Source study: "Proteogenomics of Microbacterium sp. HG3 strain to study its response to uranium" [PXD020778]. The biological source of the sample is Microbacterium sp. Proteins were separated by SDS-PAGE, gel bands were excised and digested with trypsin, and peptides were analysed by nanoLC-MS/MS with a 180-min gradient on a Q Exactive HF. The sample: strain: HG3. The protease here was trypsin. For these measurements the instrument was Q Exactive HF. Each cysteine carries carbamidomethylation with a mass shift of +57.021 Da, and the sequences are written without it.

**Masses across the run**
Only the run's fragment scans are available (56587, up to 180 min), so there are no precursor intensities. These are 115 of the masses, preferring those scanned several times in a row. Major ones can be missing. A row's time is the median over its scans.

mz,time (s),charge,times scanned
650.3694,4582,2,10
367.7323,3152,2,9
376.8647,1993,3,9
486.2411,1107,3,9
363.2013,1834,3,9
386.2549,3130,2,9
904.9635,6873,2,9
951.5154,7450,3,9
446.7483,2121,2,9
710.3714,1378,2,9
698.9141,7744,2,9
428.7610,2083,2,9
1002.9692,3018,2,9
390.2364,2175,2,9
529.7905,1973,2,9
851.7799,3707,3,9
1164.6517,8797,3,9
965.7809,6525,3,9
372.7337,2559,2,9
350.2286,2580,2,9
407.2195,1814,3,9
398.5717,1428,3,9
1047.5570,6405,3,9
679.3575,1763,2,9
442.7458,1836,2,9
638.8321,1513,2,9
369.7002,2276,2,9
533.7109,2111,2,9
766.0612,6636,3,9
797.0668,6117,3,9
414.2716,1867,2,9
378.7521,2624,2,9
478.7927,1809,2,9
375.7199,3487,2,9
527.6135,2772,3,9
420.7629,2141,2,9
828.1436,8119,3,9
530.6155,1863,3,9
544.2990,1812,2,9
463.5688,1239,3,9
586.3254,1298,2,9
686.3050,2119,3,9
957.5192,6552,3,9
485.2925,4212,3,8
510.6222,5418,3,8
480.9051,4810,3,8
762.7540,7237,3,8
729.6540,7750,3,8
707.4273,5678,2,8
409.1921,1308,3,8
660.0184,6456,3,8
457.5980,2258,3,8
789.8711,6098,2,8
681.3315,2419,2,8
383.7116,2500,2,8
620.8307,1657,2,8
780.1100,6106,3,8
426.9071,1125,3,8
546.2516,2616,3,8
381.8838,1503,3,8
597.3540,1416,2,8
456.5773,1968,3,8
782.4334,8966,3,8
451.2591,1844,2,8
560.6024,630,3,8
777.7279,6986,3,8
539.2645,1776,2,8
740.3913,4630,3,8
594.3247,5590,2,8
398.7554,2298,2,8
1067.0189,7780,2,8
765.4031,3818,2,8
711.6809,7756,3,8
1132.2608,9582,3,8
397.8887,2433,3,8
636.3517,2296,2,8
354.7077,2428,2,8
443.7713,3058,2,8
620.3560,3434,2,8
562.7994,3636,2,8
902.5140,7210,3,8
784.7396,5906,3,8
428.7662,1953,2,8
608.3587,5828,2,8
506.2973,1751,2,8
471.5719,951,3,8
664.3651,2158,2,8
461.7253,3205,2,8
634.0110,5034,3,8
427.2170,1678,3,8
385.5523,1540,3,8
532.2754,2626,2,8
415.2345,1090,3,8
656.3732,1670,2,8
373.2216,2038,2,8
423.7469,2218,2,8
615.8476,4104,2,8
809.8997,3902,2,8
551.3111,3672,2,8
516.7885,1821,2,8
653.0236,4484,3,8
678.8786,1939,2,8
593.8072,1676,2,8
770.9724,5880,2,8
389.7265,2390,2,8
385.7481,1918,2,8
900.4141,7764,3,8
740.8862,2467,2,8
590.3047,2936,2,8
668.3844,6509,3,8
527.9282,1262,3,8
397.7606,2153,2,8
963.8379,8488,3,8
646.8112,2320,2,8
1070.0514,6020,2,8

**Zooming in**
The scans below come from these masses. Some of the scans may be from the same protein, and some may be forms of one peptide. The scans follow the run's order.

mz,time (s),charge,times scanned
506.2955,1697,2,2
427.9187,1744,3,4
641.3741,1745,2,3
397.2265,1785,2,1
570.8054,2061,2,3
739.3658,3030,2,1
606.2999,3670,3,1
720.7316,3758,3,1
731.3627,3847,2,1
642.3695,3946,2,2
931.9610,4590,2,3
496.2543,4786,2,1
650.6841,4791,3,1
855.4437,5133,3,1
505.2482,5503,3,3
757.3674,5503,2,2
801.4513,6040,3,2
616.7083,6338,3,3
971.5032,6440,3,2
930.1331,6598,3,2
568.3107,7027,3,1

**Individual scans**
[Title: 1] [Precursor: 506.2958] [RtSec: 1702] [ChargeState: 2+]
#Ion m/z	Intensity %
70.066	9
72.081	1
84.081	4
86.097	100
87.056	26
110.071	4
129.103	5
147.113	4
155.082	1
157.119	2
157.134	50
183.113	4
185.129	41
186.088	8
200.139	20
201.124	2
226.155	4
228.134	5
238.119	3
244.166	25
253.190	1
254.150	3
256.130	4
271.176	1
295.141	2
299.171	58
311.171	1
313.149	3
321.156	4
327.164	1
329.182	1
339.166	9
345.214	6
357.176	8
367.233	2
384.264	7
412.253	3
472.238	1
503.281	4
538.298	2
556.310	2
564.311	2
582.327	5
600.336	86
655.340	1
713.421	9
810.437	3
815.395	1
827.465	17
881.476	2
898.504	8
Proposed peptides:
#1 LANLPGTTPK - firm, 99%
Matched peaks: 147.113 (y1), 244.166 (y2), 345.214 (y3), 503.281 (y5), 600.336 (y6), 713.421 (y7), 827.465 (y8), 898.504 (y9), 185.129 (b2), 299.171 (b3), 412.253 (b4), 129.103 (y1-H2O), 226.155 (y2-H2O), 582.327 (y6-H2O), 810.437 (y8-NH3), 881.476 (y9-NH3), 157.134 (a2), 271.176 (a3), 155.082 (int. PG), 186.088 (int. AN), 200.139 (int. NL-CO), 228.134 (int. NL), 238.119 (int. PGT-H2O), 256.130 (int. PGT), 357.176 (int. PGTT), 70.066 (P immonium), 84.081 (K-NH3 immonium), 86.097 (L/I immonium), 87.056 (N immonium)

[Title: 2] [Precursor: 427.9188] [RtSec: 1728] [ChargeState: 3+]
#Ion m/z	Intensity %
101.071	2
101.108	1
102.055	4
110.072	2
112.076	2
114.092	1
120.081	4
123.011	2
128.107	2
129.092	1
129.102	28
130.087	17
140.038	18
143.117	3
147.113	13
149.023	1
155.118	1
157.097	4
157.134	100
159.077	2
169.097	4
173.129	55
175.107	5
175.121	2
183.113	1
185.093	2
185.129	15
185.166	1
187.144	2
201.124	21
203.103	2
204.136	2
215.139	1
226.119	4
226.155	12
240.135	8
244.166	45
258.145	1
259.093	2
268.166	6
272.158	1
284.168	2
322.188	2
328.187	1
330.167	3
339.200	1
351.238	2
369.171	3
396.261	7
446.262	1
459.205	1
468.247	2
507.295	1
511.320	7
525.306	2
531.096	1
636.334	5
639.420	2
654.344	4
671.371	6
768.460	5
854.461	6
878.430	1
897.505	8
Proposed peptides:
#1 AISLEEKPAVPK - firm, 99%
Matched peaks: 147.113 (y1), 244.166 (y2), 511.320 (y5), 639.420 (y6), 768.460 (y7), 897.505 (y8), 185.129 (b2), 272.158 (b3), 129.102 (y1-H2O), 130.087 (y1-NH3), 226.155 (y2-H2O), 396.261 (y4-H2O), 157.134 (a2), 169.097 (int. PA), 173.129 (int. IS-CO), 183.113 (int. IS-H2O), 201.124 (int. IS), 240.135 (int. EK-H2O), 258.145 (int. EK), 259.093 (int. EE), 268.166 (int. PAV), 330.167 (int. SLE), 459.205 (int. SLEE), 101.108 (K immonium), 102.055 (E immonium)

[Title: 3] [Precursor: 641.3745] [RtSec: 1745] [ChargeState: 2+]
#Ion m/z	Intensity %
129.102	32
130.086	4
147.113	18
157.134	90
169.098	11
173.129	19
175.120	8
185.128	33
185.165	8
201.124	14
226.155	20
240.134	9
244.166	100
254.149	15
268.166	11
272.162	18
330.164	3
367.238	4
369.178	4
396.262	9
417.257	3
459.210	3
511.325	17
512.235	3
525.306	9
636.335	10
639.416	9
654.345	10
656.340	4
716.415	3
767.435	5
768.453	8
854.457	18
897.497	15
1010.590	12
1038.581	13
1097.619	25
The same neutral mass as scan 2, at another charge and at about the same time. Recurring here: scan 2's b2, b3, y1, y2, y5, y6, y7 and y8.
Proposed peptides:
#1 AISLEEKPAVPK - firm, 99%
Matched peaks: 147.113 (y1), 244.166 (y2), 511.325 (y5), 639.416 (y6), 768.453 (y7), 897.497 (y8), 1010.590 (y9), 1097.619 (y10), 185.128 (b2), 272.162 (b3), 1038.581 (b10), 129.102 (y1-H2O), 130.086 (y1-NH3), 226.155 (y2-H2O), 396.262 (y4-H2O), 254.149 (b3-H2O), 367.238 (b4-H2O), 157.134 (a2), 169.098 (int. PA), 173.129 (int. IS-CO), 201.124 (int. IS), 268.166 (int. PAV), 330.164 (int. SLE), 459.210 (int. SLEE)

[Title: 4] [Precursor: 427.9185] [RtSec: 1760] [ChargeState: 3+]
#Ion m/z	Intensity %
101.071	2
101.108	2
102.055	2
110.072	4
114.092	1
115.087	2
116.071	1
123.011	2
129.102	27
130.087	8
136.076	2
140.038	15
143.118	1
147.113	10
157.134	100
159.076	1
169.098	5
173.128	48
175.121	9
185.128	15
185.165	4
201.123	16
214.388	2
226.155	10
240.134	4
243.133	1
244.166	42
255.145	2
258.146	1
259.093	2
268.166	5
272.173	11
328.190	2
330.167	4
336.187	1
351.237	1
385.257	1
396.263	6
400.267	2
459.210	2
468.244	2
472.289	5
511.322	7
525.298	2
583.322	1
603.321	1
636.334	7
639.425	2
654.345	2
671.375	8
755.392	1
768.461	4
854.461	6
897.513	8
Same neutral mass as scan 3, in a different charge state and at about the same time. The peaks in common include scan 3's b2, y1, y2, y5, y6 and y7.
Proposed peptides:
#1 AISLEEKPAVPK - firm, 99%
Matched peaks: 147.113 (y1), 244.166 (y2), 511.322 (y5), 639.425 (y6), 768.461 (y7), 185.128 (b2), 129.102 (y1-H2O), 130.087 (y1-NH3), 226.155 (y2-H2O), 396.263 (y4-H2O), 157.134 (a2), 169.098 (int. PA), 173.128 (int. IS-CO), 201.123 (int. IS), 240.134 (int. EK-H2O), 243.133 (int. LE), 258.146 (int. EK), 259.093 (int. EE), 268.166 (int. PAV), 330.167 (int. SLE), 459.210 (int. SLEE), 101.108 (K immonium), 102.055 (E immonium)

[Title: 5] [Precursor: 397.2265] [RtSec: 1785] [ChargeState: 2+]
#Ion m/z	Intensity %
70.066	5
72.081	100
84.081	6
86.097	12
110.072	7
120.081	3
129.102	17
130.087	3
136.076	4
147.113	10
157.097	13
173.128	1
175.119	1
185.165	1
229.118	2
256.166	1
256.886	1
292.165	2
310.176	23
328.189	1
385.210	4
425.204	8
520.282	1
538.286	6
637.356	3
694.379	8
Proposed peptides:
#1 VGVIDYK - firm, 99%
From: 30S ribosomal protein S18 (rpsR, A0ACD4B6I2, Microbacterium maritypicum)
Matched peaks: 147.113 (y1), 310.176 (y2), 425.204 (y3), 538.286 (y4), 637.356 (y5), 694.379 (y6), 157.097 (b2), 256.166 (b3), 130.087 (y1-NH3), 292.165 (y2-H2O), 520.282 (y4-H2O), 129.102 (a2), 229.118 (int. ID), 328.189 (int. VID), 385.210 (int. GVID), 72.081 (V immonium), 84.081 (K-NH3 immonium), 86.097 (L/I immonium), 136.076 (Y immonium)

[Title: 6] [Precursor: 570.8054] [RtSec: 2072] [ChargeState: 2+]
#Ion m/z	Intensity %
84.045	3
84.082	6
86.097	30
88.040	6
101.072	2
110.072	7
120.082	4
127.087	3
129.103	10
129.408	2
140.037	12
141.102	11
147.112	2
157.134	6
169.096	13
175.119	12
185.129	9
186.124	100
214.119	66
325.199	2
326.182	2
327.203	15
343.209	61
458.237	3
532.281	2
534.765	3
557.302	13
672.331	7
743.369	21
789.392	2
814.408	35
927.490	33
Proposed peptides:
#1 NVIAADVDPAR - firm, 99%
Matched peaks: 175.119 (y1), 343.209 (y3), 458.237 (y4), 557.302 (y5), 672.331 (y6), 743.369 (y7), 814.408 (y8), 927.490 (y9), 214.119 (b2), 327.203 (b3), 325.199 (y3-H2O), 326.182 (y3-NH3), 186.124 (a2), 141.102 (int. PA-CO), 157.134 (int. IA-CO), 169.096 (int. PA), 185.129 (int. IA), 86.097 (L/I immonium), 88.040 (D immonium)

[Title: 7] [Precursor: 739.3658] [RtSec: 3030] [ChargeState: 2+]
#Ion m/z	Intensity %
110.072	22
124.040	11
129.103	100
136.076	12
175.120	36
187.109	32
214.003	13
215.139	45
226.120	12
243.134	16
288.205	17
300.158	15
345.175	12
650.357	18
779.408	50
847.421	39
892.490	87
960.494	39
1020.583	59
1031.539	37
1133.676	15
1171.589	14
Proposed peptides:
#1 IEGM(+15.99)ALDDATNALK - good, 90%
Matched peaks: 847.421 (y8), 960.494 (y9), 1031.539 (y10), 243.134 (b2), 300.158 (b3), 129.103 (y1-H2O), 215.139 (a2)
Probable second peptide in the scan: VSGTLKLELAQYR [z=2] - 175.120 (y1), 187.109 (b2), 345.175 (b4), 779.408 (y6), 892.490 (y7), 1020.583 (y8), 1133.676 (y9)

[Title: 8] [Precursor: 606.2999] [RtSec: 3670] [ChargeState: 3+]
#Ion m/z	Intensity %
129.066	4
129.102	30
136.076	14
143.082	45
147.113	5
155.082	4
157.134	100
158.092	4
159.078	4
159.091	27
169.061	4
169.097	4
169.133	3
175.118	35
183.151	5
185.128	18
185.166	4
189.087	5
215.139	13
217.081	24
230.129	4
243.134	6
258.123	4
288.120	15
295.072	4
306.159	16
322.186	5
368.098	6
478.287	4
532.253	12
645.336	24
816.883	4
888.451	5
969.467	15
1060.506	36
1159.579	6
Proposed peptides:
#1 AISEAWVGDKDLPEMR - firm, 99%
From: DUF2156 domain-containing protein (PWF71_13900, A0AAJ5V922, Microbacterium maritypicum)
Matched peaks: 175.118 (y1), 306.159 (y2), 532.253 (y4), 645.336 (y5), 888.451 (y7), 1060.506 (y9), 1159.579 (y10), 816.883 (y14 2+), 185.128 (b2), 158.092 (y1-NH3), 157.134 (a2), 189.087 (int. SE-CO), 217.081 (int. SE), 230.129 (int. AW-CO), 258.123 (int. AW), 288.120 (int. SEA), 159.091 (W immonium)

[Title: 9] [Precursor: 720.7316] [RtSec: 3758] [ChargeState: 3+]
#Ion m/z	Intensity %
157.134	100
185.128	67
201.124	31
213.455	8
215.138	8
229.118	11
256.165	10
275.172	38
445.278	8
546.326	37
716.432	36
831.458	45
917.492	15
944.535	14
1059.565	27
Proposed peptides:
#1 ALAEHRPAALADLDGITGIGAK - good, 90%
Matched peaks: 275.172 (y3), 445.278 (y5), 546.326 (y6), 716.432 (y8), 831.458 (y9), 944.535 (y10), 1059.565 (y11), 185.128 (b2), 256.165 (b3), 917.492 (b9), 201.124 (y2-NH3), 157.134 (a2), 215.138 (int. IT), 229.118 (int. DL)

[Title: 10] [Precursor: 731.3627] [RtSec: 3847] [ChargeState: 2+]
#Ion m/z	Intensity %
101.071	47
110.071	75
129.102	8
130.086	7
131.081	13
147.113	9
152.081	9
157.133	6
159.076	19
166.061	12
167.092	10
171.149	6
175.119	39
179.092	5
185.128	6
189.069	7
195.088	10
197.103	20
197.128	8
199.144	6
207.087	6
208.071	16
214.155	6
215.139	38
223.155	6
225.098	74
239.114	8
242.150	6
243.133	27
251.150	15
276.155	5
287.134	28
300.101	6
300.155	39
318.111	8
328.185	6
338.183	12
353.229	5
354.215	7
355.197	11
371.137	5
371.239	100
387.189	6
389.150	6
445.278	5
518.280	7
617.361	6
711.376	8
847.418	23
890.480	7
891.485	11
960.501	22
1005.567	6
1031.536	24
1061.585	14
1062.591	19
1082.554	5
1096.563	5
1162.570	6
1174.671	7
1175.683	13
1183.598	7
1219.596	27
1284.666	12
Compared with scan 7, the neutral mass is about 16.01 Da lighter. Recurring here: that scan's b2, b3, y8, y9 and y10.
Proposed peptides:
#1 IEGMALDDATNALK - good, 90%
Matched peaks: 147.113 (y1), 445.278 (y4), 617.361 (y6), 847.418 (y8), 960.501 (y9), 1031.536 (y10), 1162.570 (y11), 1219.596 (y12), 243.133 (b2), 300.155 (b3), 129.102 (y1-H2O), 130.086 (y1-NH3), 215.139 (a2), 287.134 (int. ATN), 300.101 (int. EGM-H2O), 318.111 (int. EGM), 389.150 (int. EGMA)

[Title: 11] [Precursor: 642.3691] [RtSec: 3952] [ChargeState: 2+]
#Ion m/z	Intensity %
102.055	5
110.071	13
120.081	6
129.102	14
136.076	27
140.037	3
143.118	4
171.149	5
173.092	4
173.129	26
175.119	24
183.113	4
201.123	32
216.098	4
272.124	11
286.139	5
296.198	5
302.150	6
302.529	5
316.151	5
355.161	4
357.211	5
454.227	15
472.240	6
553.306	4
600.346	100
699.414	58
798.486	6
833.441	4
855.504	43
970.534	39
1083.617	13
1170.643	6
Proposed peptides:
#1 ISLDGVVPVGTAR - firm, 99%
Matched peaks: 175.119 (y1), 600.346 (y6), 699.414 (y7), 798.486 (y8), 855.504 (y9), 970.534 (y10), 1083.617 (y11), 1170.643 (y12), 201.123 (b2), 183.113 (b2-H2O), 296.198 (b3-H2O), 173.129 (a2), 173.092 (int. TA), 272.124 (int. DGV), 286.139 (int. LDG), 316.151 (int. SLD)

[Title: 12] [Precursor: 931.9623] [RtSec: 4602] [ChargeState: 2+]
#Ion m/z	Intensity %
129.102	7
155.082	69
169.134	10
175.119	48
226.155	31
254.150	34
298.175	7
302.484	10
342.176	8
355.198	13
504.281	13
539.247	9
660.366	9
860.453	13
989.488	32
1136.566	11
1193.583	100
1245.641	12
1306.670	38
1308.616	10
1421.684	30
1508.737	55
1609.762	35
Proposed peptides:
#1 GPVTSDLGFEEAGVTLDR - firm, 99%
Matched peaks: 175.119 (y1), 504.281 (y4), 660.366 (y6), 860.453 (y8), 989.488 (y9), 1136.566 (y10), 1193.583 (y11), 1306.670 (y12), 1421.684 (y13), 1508.737 (y14), 1609.762 (y15), 155.082 (b2), 254.150 (b3), 355.198 (b4), 539.247 (b6-H2O), 226.155 (a3), 298.175 (int. PVT)

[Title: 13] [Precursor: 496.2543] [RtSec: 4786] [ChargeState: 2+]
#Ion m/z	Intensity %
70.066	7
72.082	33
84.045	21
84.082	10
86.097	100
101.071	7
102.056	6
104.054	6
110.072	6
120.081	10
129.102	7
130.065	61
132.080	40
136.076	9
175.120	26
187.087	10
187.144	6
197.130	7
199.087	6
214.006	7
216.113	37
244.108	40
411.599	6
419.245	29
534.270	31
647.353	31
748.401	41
Proposed peptides:
#1 GWTLDLMR - firm, 99%
From: DUF2156 domain-containing protein (PWF71_13900, A0AAJ5V922, Microbacterium maritypicum)
Matched peaks: 175.120 (y1), 419.245 (y3), 534.270 (y4), 647.353 (y5), 748.401 (y6), 244.108 (b2), 216.113 (a2), 86.097 (L/I immonium), 104.054 (M immonium)

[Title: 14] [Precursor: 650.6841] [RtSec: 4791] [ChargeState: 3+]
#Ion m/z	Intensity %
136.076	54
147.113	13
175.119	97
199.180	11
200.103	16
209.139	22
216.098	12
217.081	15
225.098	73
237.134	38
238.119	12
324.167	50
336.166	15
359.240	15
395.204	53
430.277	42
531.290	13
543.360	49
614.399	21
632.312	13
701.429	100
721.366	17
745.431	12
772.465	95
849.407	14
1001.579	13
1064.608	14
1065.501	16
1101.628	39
Proposed peptides:
#1 SHVAPSAAQTDLASALAALR - firm, 99%
Matched peaks: 175.119 (y1), 359.240 (y3), 430.277 (y4), 543.360 (y5), 614.399 (y6), 701.429 (y7), 772.465 (y8), 1101.628 (y11), 225.098 (b2), 324.167 (b3), 395.204 (b4), 721.366 (b8), 1065.501 (b11), 632.312 (b7-H2O), 200.103 (int. AQ), 209.139 (int. HV-CO), 217.081 (int. TD), 237.134 (int. HV)

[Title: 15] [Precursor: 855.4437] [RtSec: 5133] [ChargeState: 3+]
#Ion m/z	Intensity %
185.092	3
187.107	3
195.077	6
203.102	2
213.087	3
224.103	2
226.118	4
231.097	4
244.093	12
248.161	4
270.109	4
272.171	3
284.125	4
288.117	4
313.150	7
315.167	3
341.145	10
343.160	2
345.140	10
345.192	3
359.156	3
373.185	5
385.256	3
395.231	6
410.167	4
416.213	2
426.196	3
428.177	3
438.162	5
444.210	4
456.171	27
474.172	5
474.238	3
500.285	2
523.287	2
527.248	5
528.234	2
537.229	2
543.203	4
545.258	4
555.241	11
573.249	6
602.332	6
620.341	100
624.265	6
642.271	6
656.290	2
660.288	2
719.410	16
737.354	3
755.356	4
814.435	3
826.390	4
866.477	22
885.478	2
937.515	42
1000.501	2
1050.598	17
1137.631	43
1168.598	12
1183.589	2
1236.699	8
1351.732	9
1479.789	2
Proposed peptides:
#1 AEGIDIAASQQVIVPADAGSVADIPR via the M+1 peak - tentative, 40%
#2 AEGIDIAASQQ(+0.98)VIVPADAGSVADIPR - speculative, 5%
#3 AEGIDIAASQ(+0.98)QVIVPADAGSVADIPR - speculative, 5%
Either deamidation, or the instrument picked a heavier isotope.
Matched peaks for the first candidate: 272.171 (y2), 385.256 (y3), 500.285 (y4), 814.435 (y8), 885.478 (y9), 1000.501 (y10), 1168.598 (y12), 1479.789 (y15), 1183.589 (b12)

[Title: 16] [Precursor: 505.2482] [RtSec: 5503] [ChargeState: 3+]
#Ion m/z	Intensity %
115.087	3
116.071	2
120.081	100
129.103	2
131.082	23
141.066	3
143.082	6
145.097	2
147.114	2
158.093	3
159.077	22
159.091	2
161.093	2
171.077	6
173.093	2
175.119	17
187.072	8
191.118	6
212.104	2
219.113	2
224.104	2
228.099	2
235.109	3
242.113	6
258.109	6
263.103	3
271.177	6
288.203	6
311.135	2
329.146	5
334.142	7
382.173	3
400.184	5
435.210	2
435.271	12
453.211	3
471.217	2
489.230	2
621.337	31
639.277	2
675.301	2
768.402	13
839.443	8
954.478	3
Proposed peptides:
#1 SASTAAADAFDAFLR - firm, 99%
From: Histidine--tRNA ligase (hisS, A0A4Y4BCP7, Microbacterium maritypicum)
Matched peaks: 175.119 (y1), 288.203 (y2), 435.271 (y3), 621.337 (y5), 768.402 (y6), 839.443 (y7), 954.478 (y8), 159.077 (b2), 489.230 (b6), 675.301 (b8), 158.093 (y1-NH3), 271.177 (y2-NH3), 141.066 (b2-H2O), 228.099 (b3-H2O), 329.146 (b4-H2O), 400.184 (b5-H2O), 471.217 (b6-H2O), 131.082 (a2), 115.087 (int. AA-CO), 143.082 (int. AA), 145.097 (int. TA-CO), 173.093 (int. TA), 187.072 (int. AD), 191.118 (int. AF-CO), 219.113 (int. AF), 235.109 (int. FD-CO), 258.109 (int. AAD), 263.103 (int. FD), 334.142 (int. DAF), 120.081 (F immonium)

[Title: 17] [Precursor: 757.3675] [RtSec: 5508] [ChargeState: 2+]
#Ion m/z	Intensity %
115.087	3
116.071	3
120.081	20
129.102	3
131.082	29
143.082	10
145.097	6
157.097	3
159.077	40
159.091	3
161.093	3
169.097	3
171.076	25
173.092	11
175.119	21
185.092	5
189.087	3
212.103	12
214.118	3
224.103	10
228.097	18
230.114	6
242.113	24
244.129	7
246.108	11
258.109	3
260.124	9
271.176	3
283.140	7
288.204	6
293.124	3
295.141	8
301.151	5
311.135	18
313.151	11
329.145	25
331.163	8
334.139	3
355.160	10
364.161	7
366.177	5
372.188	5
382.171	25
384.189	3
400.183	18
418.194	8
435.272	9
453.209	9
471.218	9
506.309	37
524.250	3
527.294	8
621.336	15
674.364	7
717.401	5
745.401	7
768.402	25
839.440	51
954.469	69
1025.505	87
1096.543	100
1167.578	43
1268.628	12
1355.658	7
The same neutral mass as scan 16, in a different charge state and at about the same time. Recurring here: that scan's b2, y1, y2, y3, y5, y6, y7 and y8.
Proposed peptides:
#1 SASTAAADAFDAFLR - firm, 99%
From: Histidine--tRNA ligase (hisS, A0A4Y4BCP7, Microbacterium maritypicum)
Matched peaks: 175.119 (y1), 288.204 (y2), 435.272 (y3), 506.309 (y4), 621.336 (y5), 768.402 (y6), 839.440 (y7), 954.469 (y8), 1025.505 (y9), 1096.543 (y10), 1167.578 (y11), 1268.628 (y12), 1355.658 (y13), 159.077 (b2), 246.108 (b3), 418.194 (b5), 271.176 (y2-NH3), 228.097 (b3-H2O), 329.145 (b4-H2O), 400.183 (b5-H2O), 471.218 (b6-H2O), 131.082 (a2), 115.087 (int. AA-CO), 143.082 (int. AA), 145.097 (int. TA-CO), 161.093 (int. ST-CO), 171.076 (int. ST-H2O), 173.092 (int. TA), 189.087 (int. ST), 214.118 (int. AAA), 242.113 (int. AST-H2O), 244.129 (int. TAA), 258.109 (int. AAD), 260.124 (int. AST), 331.163 (int. ASTA), 334.139 (int. DAF), 120.081 (F immonium)

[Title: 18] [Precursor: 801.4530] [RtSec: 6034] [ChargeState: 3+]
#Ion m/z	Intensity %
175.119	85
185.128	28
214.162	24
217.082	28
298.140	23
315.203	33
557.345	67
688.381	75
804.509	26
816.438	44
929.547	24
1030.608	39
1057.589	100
Proposed peptides:
#1 LAGVRPPLPELAMGALQMPLTAR - good, 90%
Matched peaks: 175.119 (y1), 557.345 (y5), 688.381 (y6), 816.438 (y7), 1057.589 (y10), 185.128 (b2), 804.509 (b8), 1030.608 (b10)

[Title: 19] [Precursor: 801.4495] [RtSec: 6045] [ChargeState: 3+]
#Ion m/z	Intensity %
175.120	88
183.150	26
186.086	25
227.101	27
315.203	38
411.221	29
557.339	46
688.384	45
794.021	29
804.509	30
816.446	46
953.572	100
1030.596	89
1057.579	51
The same precursor as scan 18 and at about the same time. Recurring here: scan 18's b8, b10, y1, y5, y6, y7 and y10.
Proposed peptides:
#1 LAGVRPPLPELAMGALQMPLTAR - good, 90%
Matched peaks: 175.120 (y1), 557.339 (y5), 688.384 (y6), 816.446 (y7), 1057.579 (y10), 804.509 (b8), 1030.596 (b10), 227.101 (int. PE), 411.221 (int. PELA)

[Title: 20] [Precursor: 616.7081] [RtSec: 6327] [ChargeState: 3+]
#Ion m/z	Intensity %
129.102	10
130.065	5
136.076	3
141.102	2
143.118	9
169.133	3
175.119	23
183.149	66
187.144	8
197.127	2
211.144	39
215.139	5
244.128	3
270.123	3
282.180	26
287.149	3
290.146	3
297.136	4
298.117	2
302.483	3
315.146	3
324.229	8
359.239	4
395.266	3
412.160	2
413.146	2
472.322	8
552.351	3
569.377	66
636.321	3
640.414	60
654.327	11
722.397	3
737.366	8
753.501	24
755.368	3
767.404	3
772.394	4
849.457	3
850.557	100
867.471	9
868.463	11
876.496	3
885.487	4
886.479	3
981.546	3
Proposed peptides:
#1 QWDKLTILPIAPLLAR - firm, 99%
Matched peaks: 175.119 (y1), 359.239 (y3), 472.322 (y4), 569.377 (y5), 640.414 (y6), 753.501 (y7), 850.557 (y8), 315.146 (b2), 772.394 (b6), 885.487 (b7), 552.351 (y5-NH3), 297.136 (b2-H2O), 298.117 (b2-NH3), 412.160 (b3-H2O), 413.146 (b3-NH3), 654.327 (b5-NH3), 755.368 (b6-NH3), 867.471 (b7-H2O), 868.463 (b7-NH3), 981.546 (b8-NH3), 287.149 (a2), 183.149 (int. LP-CO), 187.144 (int. LT-CO), 197.127 (int. LT-H2O), 211.144 (int. LP), 215.139 (int. LT), 244.128 (int. DK), 282.180 (int. PIA), 324.229 (int. ILP), 395.266 (int. LPIA)

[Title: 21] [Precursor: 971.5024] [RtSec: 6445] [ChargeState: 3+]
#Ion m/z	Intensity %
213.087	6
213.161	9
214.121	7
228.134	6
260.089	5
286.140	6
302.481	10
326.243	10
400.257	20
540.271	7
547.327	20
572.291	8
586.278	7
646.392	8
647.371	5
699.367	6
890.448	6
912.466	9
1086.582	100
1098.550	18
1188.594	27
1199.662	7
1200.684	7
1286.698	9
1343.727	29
Proposed peptides:
#1 GGDDKILNVADVSGDLGSLPDVEVFGPVK - good, 90%
Matched peaks: 400.257 (y4), 547.327 (y5), 646.392 (y6), 1086.582 (y10), 1199.662 (y11), 1286.698 (y12), 1343.727 (y13), 586.278 (b6), 699.367 (b7), 912.466 (b9), 1098.550 (b11), 213.087 (int. PD), 228.134 (int. LN), 260.089 (int. SGD), 286.140 (int. VAD)

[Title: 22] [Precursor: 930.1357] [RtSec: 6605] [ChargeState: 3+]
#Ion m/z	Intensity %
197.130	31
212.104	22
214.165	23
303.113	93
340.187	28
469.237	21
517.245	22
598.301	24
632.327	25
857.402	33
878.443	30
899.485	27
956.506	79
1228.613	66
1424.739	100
Proposed peptides:
#1 AACLTVDPELFFPVGNTGPAVDQIEK - good, 90%
From: WhiB family transcriptional regulator (NMQ05_11225, A0ACD4B2B0, Microbacterium maritypicum)
Matched peaks: 632.327 (y5), 899.485 (y8), 956.506 (y9), 1228.613 (y12), 1424.739 (y14), 303.113 (b3), 517.245 (b5), 598.301 (b6-H2O), 197.130 (int. PV), 340.187 (int. PEL)

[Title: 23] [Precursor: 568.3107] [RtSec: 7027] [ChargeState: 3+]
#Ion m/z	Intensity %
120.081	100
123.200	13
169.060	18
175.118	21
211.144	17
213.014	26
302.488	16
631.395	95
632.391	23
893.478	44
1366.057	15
Proposed peptides:
#1 GQSDIPLVFDPFLVR - tentative, 60%
From: Histidine--tRNA ligase (hisS, A0A4Y4BCP7, Microbacterium maritypicum), if the peptide is right
Matched peaks: 175.118 (y1), 631.395 (y5), 893.478 (y7), 169.060 (b2-NH3), 211.144 (int. IP), 120.081 (F immonium)

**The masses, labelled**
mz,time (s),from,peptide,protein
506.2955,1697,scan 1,LANLPGTTPK,-
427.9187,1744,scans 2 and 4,AISLEEKPAVPK,-
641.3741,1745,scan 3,AISLEEKPAVPK,-
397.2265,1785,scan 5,VGVIDYK,rpsR
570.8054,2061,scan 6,NVIAADVDPAR,-
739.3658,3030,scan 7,IEGM(+15.99)ALDDATNALK,-
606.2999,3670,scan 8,AISEAWVGDKDLPEMR,DUF2156 domain-containing protein (A0AAJ5V922)
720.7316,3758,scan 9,ALAEHRPAALADLDGITGIGAK,-
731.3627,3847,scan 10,IEGMALDDATNALK,-
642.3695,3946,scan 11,ISLDGVVPVGTAR,-
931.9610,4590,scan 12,GPVTSDLGFEEAGVTLDR,-
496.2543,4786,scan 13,GWTLDLMR,DUF2156 domain-containing protein (A0AAJ5V922)
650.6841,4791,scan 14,SHVAPSAAQTDLASALAALR,-
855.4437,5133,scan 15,AEGIDIAASQQVIVPADAGSVADIPR via the M+1 peak (only a guess),-
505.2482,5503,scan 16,SASTAAADAFDAFLR,hisS
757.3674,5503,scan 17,SASTAAADAFDAFLR,hisS
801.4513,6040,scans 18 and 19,LAGVRPPLPELAMGALQMPLTAR,-
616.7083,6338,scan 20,QWDKLTILPIAPLLAR,-
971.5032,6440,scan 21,GGDDKILNVADVSGDLGSLPDVEVFGPVK,-
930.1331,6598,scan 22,AACLTVDPELFFPVGNTGPAVDQIEK,WhiB family transcriptional regulator (A0ACD4B2B0)
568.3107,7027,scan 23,GQSDIPLVFDPFLVR (uncertain),"hisS, if the peptide is right"

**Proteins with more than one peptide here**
- Scans 8 and 13: 2 peptides of DUF2156 domain-containing protein (PWF71_13900, A0AAJ5V922, Microbacterium maritypicum). These scans cover residues 501-516 and 560-567 of its 691 residues.